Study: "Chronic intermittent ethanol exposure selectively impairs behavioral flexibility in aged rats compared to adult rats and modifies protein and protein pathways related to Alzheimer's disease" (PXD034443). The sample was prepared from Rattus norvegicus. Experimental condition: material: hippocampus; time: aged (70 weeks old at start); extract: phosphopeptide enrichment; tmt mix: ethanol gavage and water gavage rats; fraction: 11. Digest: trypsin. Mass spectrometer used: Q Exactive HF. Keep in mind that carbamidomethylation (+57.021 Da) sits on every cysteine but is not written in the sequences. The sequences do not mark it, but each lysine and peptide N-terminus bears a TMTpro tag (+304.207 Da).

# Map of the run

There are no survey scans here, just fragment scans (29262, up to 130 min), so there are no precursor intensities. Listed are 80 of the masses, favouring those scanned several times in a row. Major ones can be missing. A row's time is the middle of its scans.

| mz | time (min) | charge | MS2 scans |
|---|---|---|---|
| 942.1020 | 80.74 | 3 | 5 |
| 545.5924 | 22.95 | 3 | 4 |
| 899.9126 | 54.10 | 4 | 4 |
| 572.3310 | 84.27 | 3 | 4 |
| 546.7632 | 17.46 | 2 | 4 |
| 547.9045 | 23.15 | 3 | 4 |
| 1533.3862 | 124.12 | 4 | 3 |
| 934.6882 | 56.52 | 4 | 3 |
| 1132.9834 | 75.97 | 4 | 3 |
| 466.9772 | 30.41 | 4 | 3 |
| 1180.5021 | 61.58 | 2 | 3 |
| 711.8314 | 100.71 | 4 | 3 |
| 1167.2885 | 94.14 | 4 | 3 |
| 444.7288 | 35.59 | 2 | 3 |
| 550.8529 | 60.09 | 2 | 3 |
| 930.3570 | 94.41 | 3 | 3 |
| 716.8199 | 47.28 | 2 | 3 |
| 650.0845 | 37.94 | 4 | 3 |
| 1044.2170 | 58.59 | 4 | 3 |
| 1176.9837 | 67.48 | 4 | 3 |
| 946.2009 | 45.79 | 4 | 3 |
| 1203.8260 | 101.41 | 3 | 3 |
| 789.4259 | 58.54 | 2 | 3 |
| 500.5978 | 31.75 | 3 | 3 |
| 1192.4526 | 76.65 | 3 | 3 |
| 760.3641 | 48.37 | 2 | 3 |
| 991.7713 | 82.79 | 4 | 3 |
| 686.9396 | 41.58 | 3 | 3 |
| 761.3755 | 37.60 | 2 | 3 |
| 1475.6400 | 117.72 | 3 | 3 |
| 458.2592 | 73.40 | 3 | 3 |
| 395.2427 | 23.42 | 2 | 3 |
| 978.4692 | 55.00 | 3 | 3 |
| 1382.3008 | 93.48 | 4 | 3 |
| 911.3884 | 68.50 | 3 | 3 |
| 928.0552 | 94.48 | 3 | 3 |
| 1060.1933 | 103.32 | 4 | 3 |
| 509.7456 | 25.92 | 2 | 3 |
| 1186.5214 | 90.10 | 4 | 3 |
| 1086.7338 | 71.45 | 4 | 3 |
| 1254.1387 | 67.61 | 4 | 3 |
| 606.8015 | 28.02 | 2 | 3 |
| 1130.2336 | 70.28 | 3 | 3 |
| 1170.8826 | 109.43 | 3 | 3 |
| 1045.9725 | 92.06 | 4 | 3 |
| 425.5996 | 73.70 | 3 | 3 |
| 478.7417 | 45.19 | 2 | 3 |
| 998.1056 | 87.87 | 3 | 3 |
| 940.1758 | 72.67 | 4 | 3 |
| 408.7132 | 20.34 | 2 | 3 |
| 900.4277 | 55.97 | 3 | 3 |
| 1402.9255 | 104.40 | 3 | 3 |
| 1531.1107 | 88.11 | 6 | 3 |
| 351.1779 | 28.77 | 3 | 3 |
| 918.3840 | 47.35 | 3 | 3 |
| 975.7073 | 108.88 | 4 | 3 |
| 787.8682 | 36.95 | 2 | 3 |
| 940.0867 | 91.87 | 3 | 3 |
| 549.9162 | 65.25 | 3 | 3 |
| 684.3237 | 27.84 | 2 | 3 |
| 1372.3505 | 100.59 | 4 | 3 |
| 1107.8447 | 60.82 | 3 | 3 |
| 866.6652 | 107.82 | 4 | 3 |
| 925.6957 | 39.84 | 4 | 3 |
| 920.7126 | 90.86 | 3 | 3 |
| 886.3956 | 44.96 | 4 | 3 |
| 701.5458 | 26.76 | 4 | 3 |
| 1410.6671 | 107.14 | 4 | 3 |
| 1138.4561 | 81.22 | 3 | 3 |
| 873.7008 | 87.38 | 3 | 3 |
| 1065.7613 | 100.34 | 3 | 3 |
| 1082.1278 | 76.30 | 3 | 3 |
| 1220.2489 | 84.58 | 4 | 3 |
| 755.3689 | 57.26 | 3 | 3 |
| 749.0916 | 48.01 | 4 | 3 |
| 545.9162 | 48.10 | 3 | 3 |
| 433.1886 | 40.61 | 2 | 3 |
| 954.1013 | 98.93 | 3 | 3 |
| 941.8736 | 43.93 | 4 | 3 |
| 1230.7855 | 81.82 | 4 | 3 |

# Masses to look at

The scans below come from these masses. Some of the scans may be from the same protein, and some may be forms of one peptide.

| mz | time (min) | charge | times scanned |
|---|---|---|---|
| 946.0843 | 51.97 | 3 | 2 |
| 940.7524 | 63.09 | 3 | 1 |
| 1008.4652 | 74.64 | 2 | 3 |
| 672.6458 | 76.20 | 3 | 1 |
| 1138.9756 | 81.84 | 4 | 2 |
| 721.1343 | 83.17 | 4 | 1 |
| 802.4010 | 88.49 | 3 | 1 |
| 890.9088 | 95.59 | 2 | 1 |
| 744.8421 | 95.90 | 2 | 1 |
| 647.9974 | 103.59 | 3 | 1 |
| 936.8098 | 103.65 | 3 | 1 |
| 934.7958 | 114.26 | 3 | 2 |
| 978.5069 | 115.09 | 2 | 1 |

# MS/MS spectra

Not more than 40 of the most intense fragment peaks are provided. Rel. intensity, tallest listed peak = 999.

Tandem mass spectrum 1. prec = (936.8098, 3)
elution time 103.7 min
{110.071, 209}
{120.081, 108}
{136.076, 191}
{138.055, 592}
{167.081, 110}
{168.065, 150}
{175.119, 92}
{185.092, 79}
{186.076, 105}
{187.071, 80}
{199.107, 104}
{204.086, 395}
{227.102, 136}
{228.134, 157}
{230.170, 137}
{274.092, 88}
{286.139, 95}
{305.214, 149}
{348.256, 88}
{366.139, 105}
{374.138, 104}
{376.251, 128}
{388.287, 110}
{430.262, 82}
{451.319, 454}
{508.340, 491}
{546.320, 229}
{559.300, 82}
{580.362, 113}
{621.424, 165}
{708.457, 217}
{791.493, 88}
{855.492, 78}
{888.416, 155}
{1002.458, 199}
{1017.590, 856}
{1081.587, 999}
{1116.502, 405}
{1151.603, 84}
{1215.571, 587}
Explained peaks:
120.081,imm. F
187.071,int GE
199.107,int PE-CO
227.102,int PE
228.134,int VQ
286.139,int VGE
305.214,whole tag
348.256,a1
374.138,int PEM(+15.99)
376.251,b1
451.319,y1
508.340,y2
546.320,b3-H3PO4
621.424,y3
708.457,y4
791.493,y5-CH4SO
855.492,y5
888.416,b5
1002.458,b6
1017.590,y7-CH4SO
1081.587,y7
1116.502,b7
1215.571,b8
Potential peptides:
1) ATS(+79.97)PFNNVGEVQVPEM(+15.99)SLGK - probable
2) AT(+79.97)SPFNNVGEVQVPEM(+15.99)SLGK - unlikely
Too few site-determining ions to place the modification firmly.
Source protein: Lysine-rich nucleolar protein 1 (Knop1, A0A8I6AUQ0)

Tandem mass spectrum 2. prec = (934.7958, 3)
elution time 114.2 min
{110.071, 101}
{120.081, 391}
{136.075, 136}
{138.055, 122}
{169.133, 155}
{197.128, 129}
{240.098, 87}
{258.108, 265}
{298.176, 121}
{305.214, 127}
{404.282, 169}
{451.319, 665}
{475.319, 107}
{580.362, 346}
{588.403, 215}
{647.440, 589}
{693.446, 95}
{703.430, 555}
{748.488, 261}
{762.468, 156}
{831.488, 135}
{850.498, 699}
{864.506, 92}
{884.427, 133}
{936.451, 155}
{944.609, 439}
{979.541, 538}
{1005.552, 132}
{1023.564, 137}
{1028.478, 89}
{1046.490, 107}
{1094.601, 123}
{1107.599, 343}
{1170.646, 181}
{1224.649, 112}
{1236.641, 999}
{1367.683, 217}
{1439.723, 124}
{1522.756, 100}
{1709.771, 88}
Explained peaks:
120.081,imm. F
240.098,int EQ-H2O
258.108,int EQ
305.214,whole tag
404.282,b1
451.319,y1
475.319,b2
580.362,y2
588.403,b3
693.446,y3
703.430,b4
762.468,y4-H3PO4
850.498,b5
979.541,b6
1023.564,y7-H3PO4
1094.601,y8-H3PO4
1107.599,b7
1236.641,b8
1367.683,b9
Potential peptides:
1) VALDFEQEMATAASSSS(+79.97)LEK - likely
2) VALDFEQEMATAASSS(+79.97)SLEK - unlikely
3) VALDFEQEMATAASS(+79.97)SSLEK - unlikely
Too few site-determining ions to place the modification firmly.
Source protein: Actin, cytoplasmic 1 (Actb, P60711) (or a close relative)

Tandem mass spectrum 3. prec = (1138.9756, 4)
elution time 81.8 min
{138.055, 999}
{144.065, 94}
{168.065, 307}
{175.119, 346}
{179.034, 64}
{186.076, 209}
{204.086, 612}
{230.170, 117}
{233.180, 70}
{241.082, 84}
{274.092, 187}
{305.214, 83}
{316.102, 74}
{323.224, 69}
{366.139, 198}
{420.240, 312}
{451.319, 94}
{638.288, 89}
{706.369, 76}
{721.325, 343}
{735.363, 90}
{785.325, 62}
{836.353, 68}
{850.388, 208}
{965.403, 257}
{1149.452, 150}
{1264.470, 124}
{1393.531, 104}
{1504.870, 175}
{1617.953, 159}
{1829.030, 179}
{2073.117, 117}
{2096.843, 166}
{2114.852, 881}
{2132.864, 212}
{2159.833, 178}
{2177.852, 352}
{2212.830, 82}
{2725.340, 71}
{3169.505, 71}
Explained peaks: -
Potential peptides: no peptide assigned

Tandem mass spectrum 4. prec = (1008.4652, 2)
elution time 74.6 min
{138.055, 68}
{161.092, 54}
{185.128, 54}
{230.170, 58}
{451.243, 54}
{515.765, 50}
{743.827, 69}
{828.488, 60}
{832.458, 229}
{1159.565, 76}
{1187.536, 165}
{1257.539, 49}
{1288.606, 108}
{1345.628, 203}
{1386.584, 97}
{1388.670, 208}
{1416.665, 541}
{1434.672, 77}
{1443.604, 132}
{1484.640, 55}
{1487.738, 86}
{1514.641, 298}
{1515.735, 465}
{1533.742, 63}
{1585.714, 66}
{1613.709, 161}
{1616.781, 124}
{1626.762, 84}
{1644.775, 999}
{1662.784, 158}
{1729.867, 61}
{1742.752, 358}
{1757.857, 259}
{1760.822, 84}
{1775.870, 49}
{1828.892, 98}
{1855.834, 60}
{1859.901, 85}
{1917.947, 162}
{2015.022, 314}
Explained peaks:
161.092,y2
185.128,int LA
832.458,b5
1159.565,b8-H3PO4
1257.539,b8
1288.606,b9-H3PO4
1345.628,b10-H3PO4
1386.584,b9
1416.665,b11-H3PO4
1443.604,b10
1514.641,b11
1515.735,b12-H3PO4
1585.714,a12
1613.709,b12
1644.775,b13-H3PO4
1742.752,b13
1757.857,b14-H3PO4
1828.892,b15-H3PO4
1855.834,b14
Potential peptides:
1) ANRADS(+79.97)EEEGAVELAA - confident
Source protein: Cytoplasmic dynein 1 intermediate chain 1 (Dync1i1, Q63100)

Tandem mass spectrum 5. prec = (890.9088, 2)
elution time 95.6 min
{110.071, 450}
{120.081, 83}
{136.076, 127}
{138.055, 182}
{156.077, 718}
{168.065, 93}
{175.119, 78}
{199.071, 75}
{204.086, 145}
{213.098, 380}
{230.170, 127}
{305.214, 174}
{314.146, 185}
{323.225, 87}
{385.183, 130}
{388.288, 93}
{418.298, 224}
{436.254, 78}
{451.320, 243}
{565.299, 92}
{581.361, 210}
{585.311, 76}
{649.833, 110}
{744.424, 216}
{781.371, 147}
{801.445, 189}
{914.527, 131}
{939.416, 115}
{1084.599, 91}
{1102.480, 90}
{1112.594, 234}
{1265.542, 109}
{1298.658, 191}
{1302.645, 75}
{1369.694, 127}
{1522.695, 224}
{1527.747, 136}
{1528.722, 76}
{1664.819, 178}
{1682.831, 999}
Explained peaks:
110.071,imm. H
136.076,imm. Y
156.077,y1
213.098,y2
305.214,whole tag
314.146,y3
385.183,y4
418.298,b1
581.361,b2
744.424,b3
801.445,b4
914.527,b5
939.416,y10-H3PO4
1102.480,y11-H3PO4
1112.594,b7-H3PO4
1265.542,y12-H3PO4
1298.658,b9-H3PO4
1369.694,b10-H3PO4
Potential peptides:
1) LYYGLS(+79.97)EGEATGH - confident
Source protein: Vacuolar protein sorting-associated protein 51 homolog (Vps51, A6HZC7)

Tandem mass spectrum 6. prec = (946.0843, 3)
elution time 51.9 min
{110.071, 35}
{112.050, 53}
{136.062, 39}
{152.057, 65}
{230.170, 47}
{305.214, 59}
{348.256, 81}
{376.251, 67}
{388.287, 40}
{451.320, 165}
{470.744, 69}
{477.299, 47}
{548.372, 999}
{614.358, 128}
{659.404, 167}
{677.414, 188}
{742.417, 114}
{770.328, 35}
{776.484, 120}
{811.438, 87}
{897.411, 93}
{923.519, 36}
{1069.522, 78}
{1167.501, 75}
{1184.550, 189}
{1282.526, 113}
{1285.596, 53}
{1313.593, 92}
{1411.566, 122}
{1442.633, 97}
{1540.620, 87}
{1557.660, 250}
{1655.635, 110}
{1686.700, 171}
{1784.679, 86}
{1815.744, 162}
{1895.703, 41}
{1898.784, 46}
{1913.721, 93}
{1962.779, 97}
Explained peaks:
110.071,imm. H
305.214,whole tag
348.256,a1
376.251,b1
451.320,y1
470.744,b6-H3PO4++
477.299,b2
548.372,y2
614.358,b3
659.404,y3-H2O
677.414,y3
742.417,b4
776.484,y4
811.438,b5-H3PO4
923.519,y5
1069.522,b7-H3PO4
1167.501,b7
1184.550,b8-H3PO4
1282.526,b8
1313.593,b9-H3PO4
1411.566,b9
1442.633,b10-H3PO4
1540.620,b10
1557.660,b11-H3PO4
1655.635,b11
1686.700,b12-H3PO4
1784.679,b12
1815.744,b13-H3PO4
1895.703,b13-H2O
1913.721,b13
1962.779,b14-H3PO4
Potential peptides:
1) ATHQS(+79.97)EEDEEDEEM(+15.99)VEPK - confident
Source protein: Cytoplasmic dynein 1 intermediate chain 1 (Dync1i1, Q63100)

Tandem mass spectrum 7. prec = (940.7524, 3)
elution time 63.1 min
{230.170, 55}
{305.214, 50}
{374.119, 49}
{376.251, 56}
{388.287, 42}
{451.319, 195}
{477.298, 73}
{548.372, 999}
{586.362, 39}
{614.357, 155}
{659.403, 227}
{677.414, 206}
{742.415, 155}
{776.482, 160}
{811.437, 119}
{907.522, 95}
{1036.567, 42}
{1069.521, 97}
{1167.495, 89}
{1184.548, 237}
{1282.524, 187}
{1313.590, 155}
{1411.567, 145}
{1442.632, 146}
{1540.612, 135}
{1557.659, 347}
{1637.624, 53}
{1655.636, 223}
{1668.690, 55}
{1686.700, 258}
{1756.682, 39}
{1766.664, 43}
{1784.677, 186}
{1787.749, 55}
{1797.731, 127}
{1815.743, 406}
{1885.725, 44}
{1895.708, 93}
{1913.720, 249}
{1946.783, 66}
Relative to scan 6, this peptide measures about 16.00 Da lighter. Recurring here: that scan's b10, b11, b12, b13, y1, y2, y3 and y4. Moved by the same mass: scan 6's y5 to 907.522.
Explained peaks:
305.214,whole tag
374.119,int EED
376.251,b1
451.319,y1
477.298,b2
548.372,y2
586.362,a3
614.357,b3
659.403,y3-H2O
677.414,y3
742.415,b4
776.482,y4
811.437,b5-H3PO4
907.522,y5
1036.567,y6
1069.521,b7-H3PO4
1167.495,b7
1184.548,b8-H3PO4
1282.524,b8
1313.590,b9-H3PO4
1411.567,b9
1442.632,b10-H3PO4
1540.612,b10
1557.659,b11-H3PO4
1637.624,b11-H2O
1655.636,b11
1686.700,b12-H3PO4
1756.682,a12
1766.664,b12-H2O
1784.677,b12
1815.743,b13-H3PO4
1885.725,a13
1895.708,b13-H2O
1913.720,b13
1946.783,b14-H3PO4
Potential peptides:
1) ATHQS(+79.97)EEDEEDEEMVEPK - confident
Source protein: Cytoplasmic dynein 1 intermediate chain 1 (Dync1i1, Q63100)

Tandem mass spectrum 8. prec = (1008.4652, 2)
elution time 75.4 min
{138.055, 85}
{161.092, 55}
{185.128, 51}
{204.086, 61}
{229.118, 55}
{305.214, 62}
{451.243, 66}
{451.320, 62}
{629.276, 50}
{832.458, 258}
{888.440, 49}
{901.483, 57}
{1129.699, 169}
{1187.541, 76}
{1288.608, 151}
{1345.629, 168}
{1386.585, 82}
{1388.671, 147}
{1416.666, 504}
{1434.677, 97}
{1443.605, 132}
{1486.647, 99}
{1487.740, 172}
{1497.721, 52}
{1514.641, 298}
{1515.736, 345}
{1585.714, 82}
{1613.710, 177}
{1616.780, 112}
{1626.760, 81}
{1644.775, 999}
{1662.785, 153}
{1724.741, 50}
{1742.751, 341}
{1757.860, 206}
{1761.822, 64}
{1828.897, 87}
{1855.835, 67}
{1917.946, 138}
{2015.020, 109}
Same precursor as scan 4. The peaks in common include that scan's b5, b9, b10, b11, b12, b13, b14 and y2.
Explained peaks:
161.092,y2
185.128,int LA
229.118,int VE
305.214,whole tag
629.276,b8++
832.458,b5
901.483,b6-H3PO4
1288.608,b9-H3PO4
1345.629,b10-H3PO4
1386.585,b9
1416.666,b11-H3PO4
1443.605,b10
1486.647,a11
1514.641,b11
1515.736,b12-H3PO4
1585.714,a12
1613.710,b12
1644.775,b13-H3PO4
1724.741,b13-H2O
1742.751,b13
1757.860,b14-H3PO4
1828.897,b15-H3PO4
1855.835,b14
Potential peptides:
1) ANRADS(+79.97)EEEGAVELAA - confident
Source protein: Cytoplasmic dynein 1 intermediate chain 1 (Dync1i1, Q63100)

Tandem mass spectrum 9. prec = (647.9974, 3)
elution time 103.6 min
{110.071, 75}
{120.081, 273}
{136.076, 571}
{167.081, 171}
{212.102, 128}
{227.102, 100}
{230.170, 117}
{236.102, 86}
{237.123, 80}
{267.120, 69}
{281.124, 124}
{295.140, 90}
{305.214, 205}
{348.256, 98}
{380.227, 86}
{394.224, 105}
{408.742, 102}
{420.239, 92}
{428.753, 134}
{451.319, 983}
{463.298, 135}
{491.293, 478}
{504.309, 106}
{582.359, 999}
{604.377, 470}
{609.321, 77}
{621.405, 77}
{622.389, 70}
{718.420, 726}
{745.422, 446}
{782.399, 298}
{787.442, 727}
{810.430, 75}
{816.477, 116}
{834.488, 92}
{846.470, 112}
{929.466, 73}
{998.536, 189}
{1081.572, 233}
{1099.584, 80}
Explained peaks:
136.076,imm. Y
212.102,int PN
305.214,whole tag
451.319,y1
463.298,a1
491.293,b1
582.359,y2
604.377,b2
718.420,b3
745.422,y3
787.442,b4-H3PO4
846.470,y4
998.536,b6-H3PO4
1099.584,b7-H3PO4
Potential peptides:
1) WLNS(+79.97)PNTYMK - confident
Source protein: Gamma-adducin (Add3, Q62847)

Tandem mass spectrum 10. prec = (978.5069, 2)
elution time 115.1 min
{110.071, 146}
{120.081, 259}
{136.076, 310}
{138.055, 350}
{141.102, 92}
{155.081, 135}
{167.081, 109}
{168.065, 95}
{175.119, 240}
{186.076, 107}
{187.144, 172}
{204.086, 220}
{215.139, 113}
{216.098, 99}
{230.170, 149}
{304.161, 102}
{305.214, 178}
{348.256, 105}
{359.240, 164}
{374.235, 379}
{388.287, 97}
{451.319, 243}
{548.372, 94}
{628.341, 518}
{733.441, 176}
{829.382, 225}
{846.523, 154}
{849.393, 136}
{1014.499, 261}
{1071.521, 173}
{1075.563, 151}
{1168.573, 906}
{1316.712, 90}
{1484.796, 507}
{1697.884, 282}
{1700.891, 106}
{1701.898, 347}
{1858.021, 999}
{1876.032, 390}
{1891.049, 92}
Explained peaks:
175.119,y1
304.161,y2
305.214,whole tag
849.393,y7
1075.563,y9
1316.712,y11
1484.796,y13
Potential peptides:
1) S(+79.97)PAQILISLESEER - probable
Source protein: Dystrophin (Dmd, P11530)

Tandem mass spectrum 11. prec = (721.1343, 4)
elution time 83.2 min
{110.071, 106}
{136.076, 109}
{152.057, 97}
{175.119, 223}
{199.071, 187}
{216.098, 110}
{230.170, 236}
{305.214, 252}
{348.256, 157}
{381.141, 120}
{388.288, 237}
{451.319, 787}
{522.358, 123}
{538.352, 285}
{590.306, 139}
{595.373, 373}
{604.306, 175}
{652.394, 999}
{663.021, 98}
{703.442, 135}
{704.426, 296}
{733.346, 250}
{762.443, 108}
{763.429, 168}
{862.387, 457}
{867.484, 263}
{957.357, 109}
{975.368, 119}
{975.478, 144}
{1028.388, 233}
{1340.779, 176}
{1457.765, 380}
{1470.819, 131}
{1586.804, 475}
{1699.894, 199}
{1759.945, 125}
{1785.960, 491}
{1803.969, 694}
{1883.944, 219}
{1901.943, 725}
Explained peaks:
110.071,imm. H
216.098,int SQ
305.214,whole tag
451.319,y1
538.352,y2
595.373,y3
652.394,y4
762.443,y5-H2O
763.429,y5-NH3
867.484,y6
1457.765,b7
1586.804,b8
1699.894,b9
1803.969,b11-H3PO4
1883.944,b11-H2O
1901.943,b11
Potential peptides:
1) SHTS(+79.97)LKDELSDISQGGSK - unlikely
2) SHT(+79.97)SLKDELSDISQGGSK - unlikely
3) S(+79.97)HTSLKDELSDISQGGSK - unlikely
4) SHTSLKDELS(+79.97)DISQGGSK - unlikely
Too few site-determining ions to place the modification firmly.
Source protein: a variant or close relative of C-Jun-amino-terminal kinase-interacting protein 4 (Spag9, A0A0G2K6E8)

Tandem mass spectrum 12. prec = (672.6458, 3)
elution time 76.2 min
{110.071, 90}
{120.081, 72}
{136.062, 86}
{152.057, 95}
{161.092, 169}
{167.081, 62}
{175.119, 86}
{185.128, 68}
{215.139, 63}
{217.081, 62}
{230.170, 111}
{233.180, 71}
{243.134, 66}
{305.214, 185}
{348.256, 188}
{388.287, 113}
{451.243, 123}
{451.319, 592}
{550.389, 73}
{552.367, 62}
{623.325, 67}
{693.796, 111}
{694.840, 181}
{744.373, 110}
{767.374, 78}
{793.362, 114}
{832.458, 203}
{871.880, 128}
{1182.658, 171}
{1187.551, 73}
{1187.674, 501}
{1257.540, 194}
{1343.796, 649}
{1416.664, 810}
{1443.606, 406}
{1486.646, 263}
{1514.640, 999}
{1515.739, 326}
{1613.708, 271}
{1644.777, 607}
The same neutral mass as scan 4, in a different charge state, but 2 min later. Recurring here: scan 4's b5, b8, b10, b11, b12 and y2.
Explained peaks:
161.092,y2
185.128,int LA
215.139,int EL-CO
243.134,int EL
305.214,whole tag
348.256,a1
451.243,b6-H3PO4++
693.796,b9++
832.458,b5
871.880,b13++
1257.540,b8
1416.664,b11-H3PO4
1443.606,b10
1486.646,a11
1514.640,b11
1515.739,b12-H3PO4
1613.708,b12
1644.777,b13-H3PO4
Potential peptides:
1) ANRADS(+79.97)EEEGAVELAA - confident
Source protein: Cytoplasmic dynein 1 intermediate chain 1 (Dync1i1, Q63100)

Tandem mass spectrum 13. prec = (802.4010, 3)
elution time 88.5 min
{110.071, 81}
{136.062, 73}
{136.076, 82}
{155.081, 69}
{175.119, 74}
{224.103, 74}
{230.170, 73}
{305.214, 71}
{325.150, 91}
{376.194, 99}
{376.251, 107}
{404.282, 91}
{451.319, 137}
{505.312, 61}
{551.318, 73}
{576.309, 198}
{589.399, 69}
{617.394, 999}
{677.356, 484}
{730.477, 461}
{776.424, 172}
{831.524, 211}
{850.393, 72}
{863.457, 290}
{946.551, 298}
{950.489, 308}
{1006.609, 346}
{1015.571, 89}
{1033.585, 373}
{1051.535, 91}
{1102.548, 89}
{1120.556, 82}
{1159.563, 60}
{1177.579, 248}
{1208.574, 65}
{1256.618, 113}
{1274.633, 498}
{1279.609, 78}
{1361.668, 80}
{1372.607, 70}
Explained peaks:
155.081,int PG
175.119,y1
305.214,whole tag
376.194,y3
376.251,b1
576.309,y5
589.399,a3
617.394,b3
677.356,y6
730.477,b4
776.424,y7
831.524,b5
863.457,y8
946.551,b6
950.489,y9
1015.571,b7-H2O
1033.585,b7
1051.535,y10
1120.556,y11-H3PO4
1177.579,y12-H3PO4
1274.633,y13-H3PO4
1361.668,y14-H3PO4
1372.607,y13
Potential peptides:
1) AQLITDSPGS(+79.97)TSSVTSINSR - probable
Source protein: 5-hydroxytryptamine receptor 1B (Htr1b, P28564)

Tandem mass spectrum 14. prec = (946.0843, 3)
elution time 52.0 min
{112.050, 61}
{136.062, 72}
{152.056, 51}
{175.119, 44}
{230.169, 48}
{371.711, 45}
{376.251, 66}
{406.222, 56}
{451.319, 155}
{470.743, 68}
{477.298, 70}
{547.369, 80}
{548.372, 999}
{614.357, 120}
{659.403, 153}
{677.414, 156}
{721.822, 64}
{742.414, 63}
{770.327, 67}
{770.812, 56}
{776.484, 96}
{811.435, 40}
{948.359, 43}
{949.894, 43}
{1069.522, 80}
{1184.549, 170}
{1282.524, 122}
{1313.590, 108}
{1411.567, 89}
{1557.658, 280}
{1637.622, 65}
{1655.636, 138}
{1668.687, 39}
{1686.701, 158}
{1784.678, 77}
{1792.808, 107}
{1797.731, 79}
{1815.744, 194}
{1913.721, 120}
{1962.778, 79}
The same precursor as scan 6 and at about the same time. Recurring here: scan 6's b9, b11, b12, b13, y1, y2, y3 and y4.
Explained peaks:
371.711,b4++
376.251,b1
406.222,b5-H3PO4++
451.319,y1
470.743,b6-H3PO4++
477.298,b2
548.372,y2
614.357,b3
659.403,y3-H2O
677.414,y3
721.822,b10-H3PO4++
742.414,b4
770.812,b10++
776.484,y4
811.435,b5-H3PO4
948.359,b13-H2O++
1069.522,b7-H3PO4
1184.549,b8-H3PO4
1282.524,b8
1313.590,b9-H3PO4
1411.567,b9
1557.658,b11-H3PO4
1637.622,b11-H2O
1655.636,b11
1686.701,b12-H3PO4
1784.678,b12
1815.744,b13-H3PO4
1913.721,b13
1962.778,b14-H3PO4
Potential peptides:
1) ATHQS(+79.97)EEDEEDEEM(+15.99)VEPK - confident
Source protein: Cytoplasmic dynein 1 intermediate chain 1 (Dync1i1, Q63100)

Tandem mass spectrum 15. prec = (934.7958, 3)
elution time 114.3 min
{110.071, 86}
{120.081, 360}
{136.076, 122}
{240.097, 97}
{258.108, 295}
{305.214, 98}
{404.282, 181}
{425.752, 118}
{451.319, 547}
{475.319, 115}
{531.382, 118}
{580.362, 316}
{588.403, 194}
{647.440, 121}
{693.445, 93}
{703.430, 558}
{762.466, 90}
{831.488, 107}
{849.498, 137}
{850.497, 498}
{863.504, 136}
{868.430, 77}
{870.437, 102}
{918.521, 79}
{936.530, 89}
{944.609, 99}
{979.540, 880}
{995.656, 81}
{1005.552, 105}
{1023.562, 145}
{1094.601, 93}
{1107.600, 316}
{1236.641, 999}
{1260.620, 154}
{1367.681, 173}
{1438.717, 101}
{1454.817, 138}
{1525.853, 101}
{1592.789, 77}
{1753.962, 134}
Explained peaks:
120.081,imm. F
240.097,int EQ-H2O
258.108,int EQ
305.214,whole tag
404.282,b1
451.319,y1
475.319,b2
580.362,y2
588.403,b3
693.445,y3
703.430,b4
762.466,y4-H3PO4
849.498,y5-H3PO4
850.497,b5
936.530,y6-H3PO4
979.540,b6
1023.562,y7-H3PO4
1094.601,y8-H3PO4
1107.600,b7
1236.641,b8
1367.681,b9
1438.717,b10
1592.789,b12-H2O
Potential peptides:
1) VALDFEQEMATAASSSS(+79.97)LEK - probable
2) VALDFEQEMATAASSS(+79.97)SLEK - unlikely
Too few site-determining ions to place the modification firmly.
Source protein: Actin, cytoplasmic 1 (Actb, P60711) (or a close relative)

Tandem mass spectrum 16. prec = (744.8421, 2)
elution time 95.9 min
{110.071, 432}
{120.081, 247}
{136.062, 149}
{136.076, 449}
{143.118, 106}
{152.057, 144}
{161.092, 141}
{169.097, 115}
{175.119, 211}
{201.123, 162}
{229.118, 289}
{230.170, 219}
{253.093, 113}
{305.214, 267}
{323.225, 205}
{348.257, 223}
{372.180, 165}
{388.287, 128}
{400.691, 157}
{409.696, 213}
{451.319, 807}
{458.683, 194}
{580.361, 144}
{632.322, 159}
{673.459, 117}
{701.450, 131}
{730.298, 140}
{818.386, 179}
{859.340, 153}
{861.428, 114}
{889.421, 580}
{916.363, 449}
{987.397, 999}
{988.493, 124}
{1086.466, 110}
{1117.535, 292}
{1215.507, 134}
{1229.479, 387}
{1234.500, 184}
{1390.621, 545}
Against scan 12, the neutral mass is about 527.25 Da lighter. Shared peaks include that scan's y2. Moved by the same mass: scan 12's b8 to 730.298 (b3 here), b10 to 916.363 (b5 here), b11 to 987.397 (b6 here), b12 to 1086.466 (b7 here).
Explained peaks:
161.092,y2
305.214,whole tag
632.322,b3-H3PO4
730.298,b3
818.386,b5-H3PO4
859.340,b4
889.421,b6-H3PO4
916.363,b5
987.397,b6
988.493,b7-H3PO4
1086.466,b7
1117.535,b8-H3PO4
1215.507,b8
Potential peptides:
1) S(+79.97)EEEGAVELAA - confident
Source protein: Cytoplasmic dynein 1 intermediate chain 1 (Dync1i1, Q63100)

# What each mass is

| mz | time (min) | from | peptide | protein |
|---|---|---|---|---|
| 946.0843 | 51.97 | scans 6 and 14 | ATHQS(+79.97)EEDEEDEEM(+15.99)VEPK | Dync1i1 |
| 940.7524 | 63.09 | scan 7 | ATHQS(+79.97)EEDEEDEEMVEPK | Dync1i1 |
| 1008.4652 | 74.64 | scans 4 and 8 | ANRADS(+79.97)EEEGAVELAA | Dync1i1 |
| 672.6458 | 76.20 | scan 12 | ANRADS(+79.97)EEEGAVELAA | Dync1i1 |
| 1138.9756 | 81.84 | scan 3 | unassigned | - |
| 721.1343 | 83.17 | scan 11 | SHTS(+79.97)LKDELSDISQGGSK (site uncertain) | a variant or close relative of Spag9 |
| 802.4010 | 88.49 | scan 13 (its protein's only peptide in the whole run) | AQLITDSPGS(+79.97)TSSVTSINSR | Htr1b (rests on one peptide) |
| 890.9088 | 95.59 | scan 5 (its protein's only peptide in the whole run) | LYYGLS(+79.97)EGEATGH | Vps51 (rests on one peptide) |
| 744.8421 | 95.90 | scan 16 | S(+79.97)EEEGAVELAA | Dync1i1 |
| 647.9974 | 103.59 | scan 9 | WLNS(+79.97)PNTYMK | Add3 |
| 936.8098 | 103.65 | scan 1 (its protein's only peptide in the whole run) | ATS(+79.97)PFNNVGEVQVPEM(+15.99)SLGK (site uncertain) | Knop1 (rests on one peptide) |
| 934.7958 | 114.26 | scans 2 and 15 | VALDFEQEMATAASSSS(+79.97)LEK (site uncertain) | Actb (or a close relative) |
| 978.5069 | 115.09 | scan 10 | S(+79.97)PAQILISLESEER | Dmd |

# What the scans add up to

- Scans 4, 6, 7, 8, 12, 14 and 16: 3 peptides of Cytoplasmic dynein 1 intermediate chain 1 (Dync1i1, Q63100). These scans cover residues 173-190 and 628-643 of its 643 residues.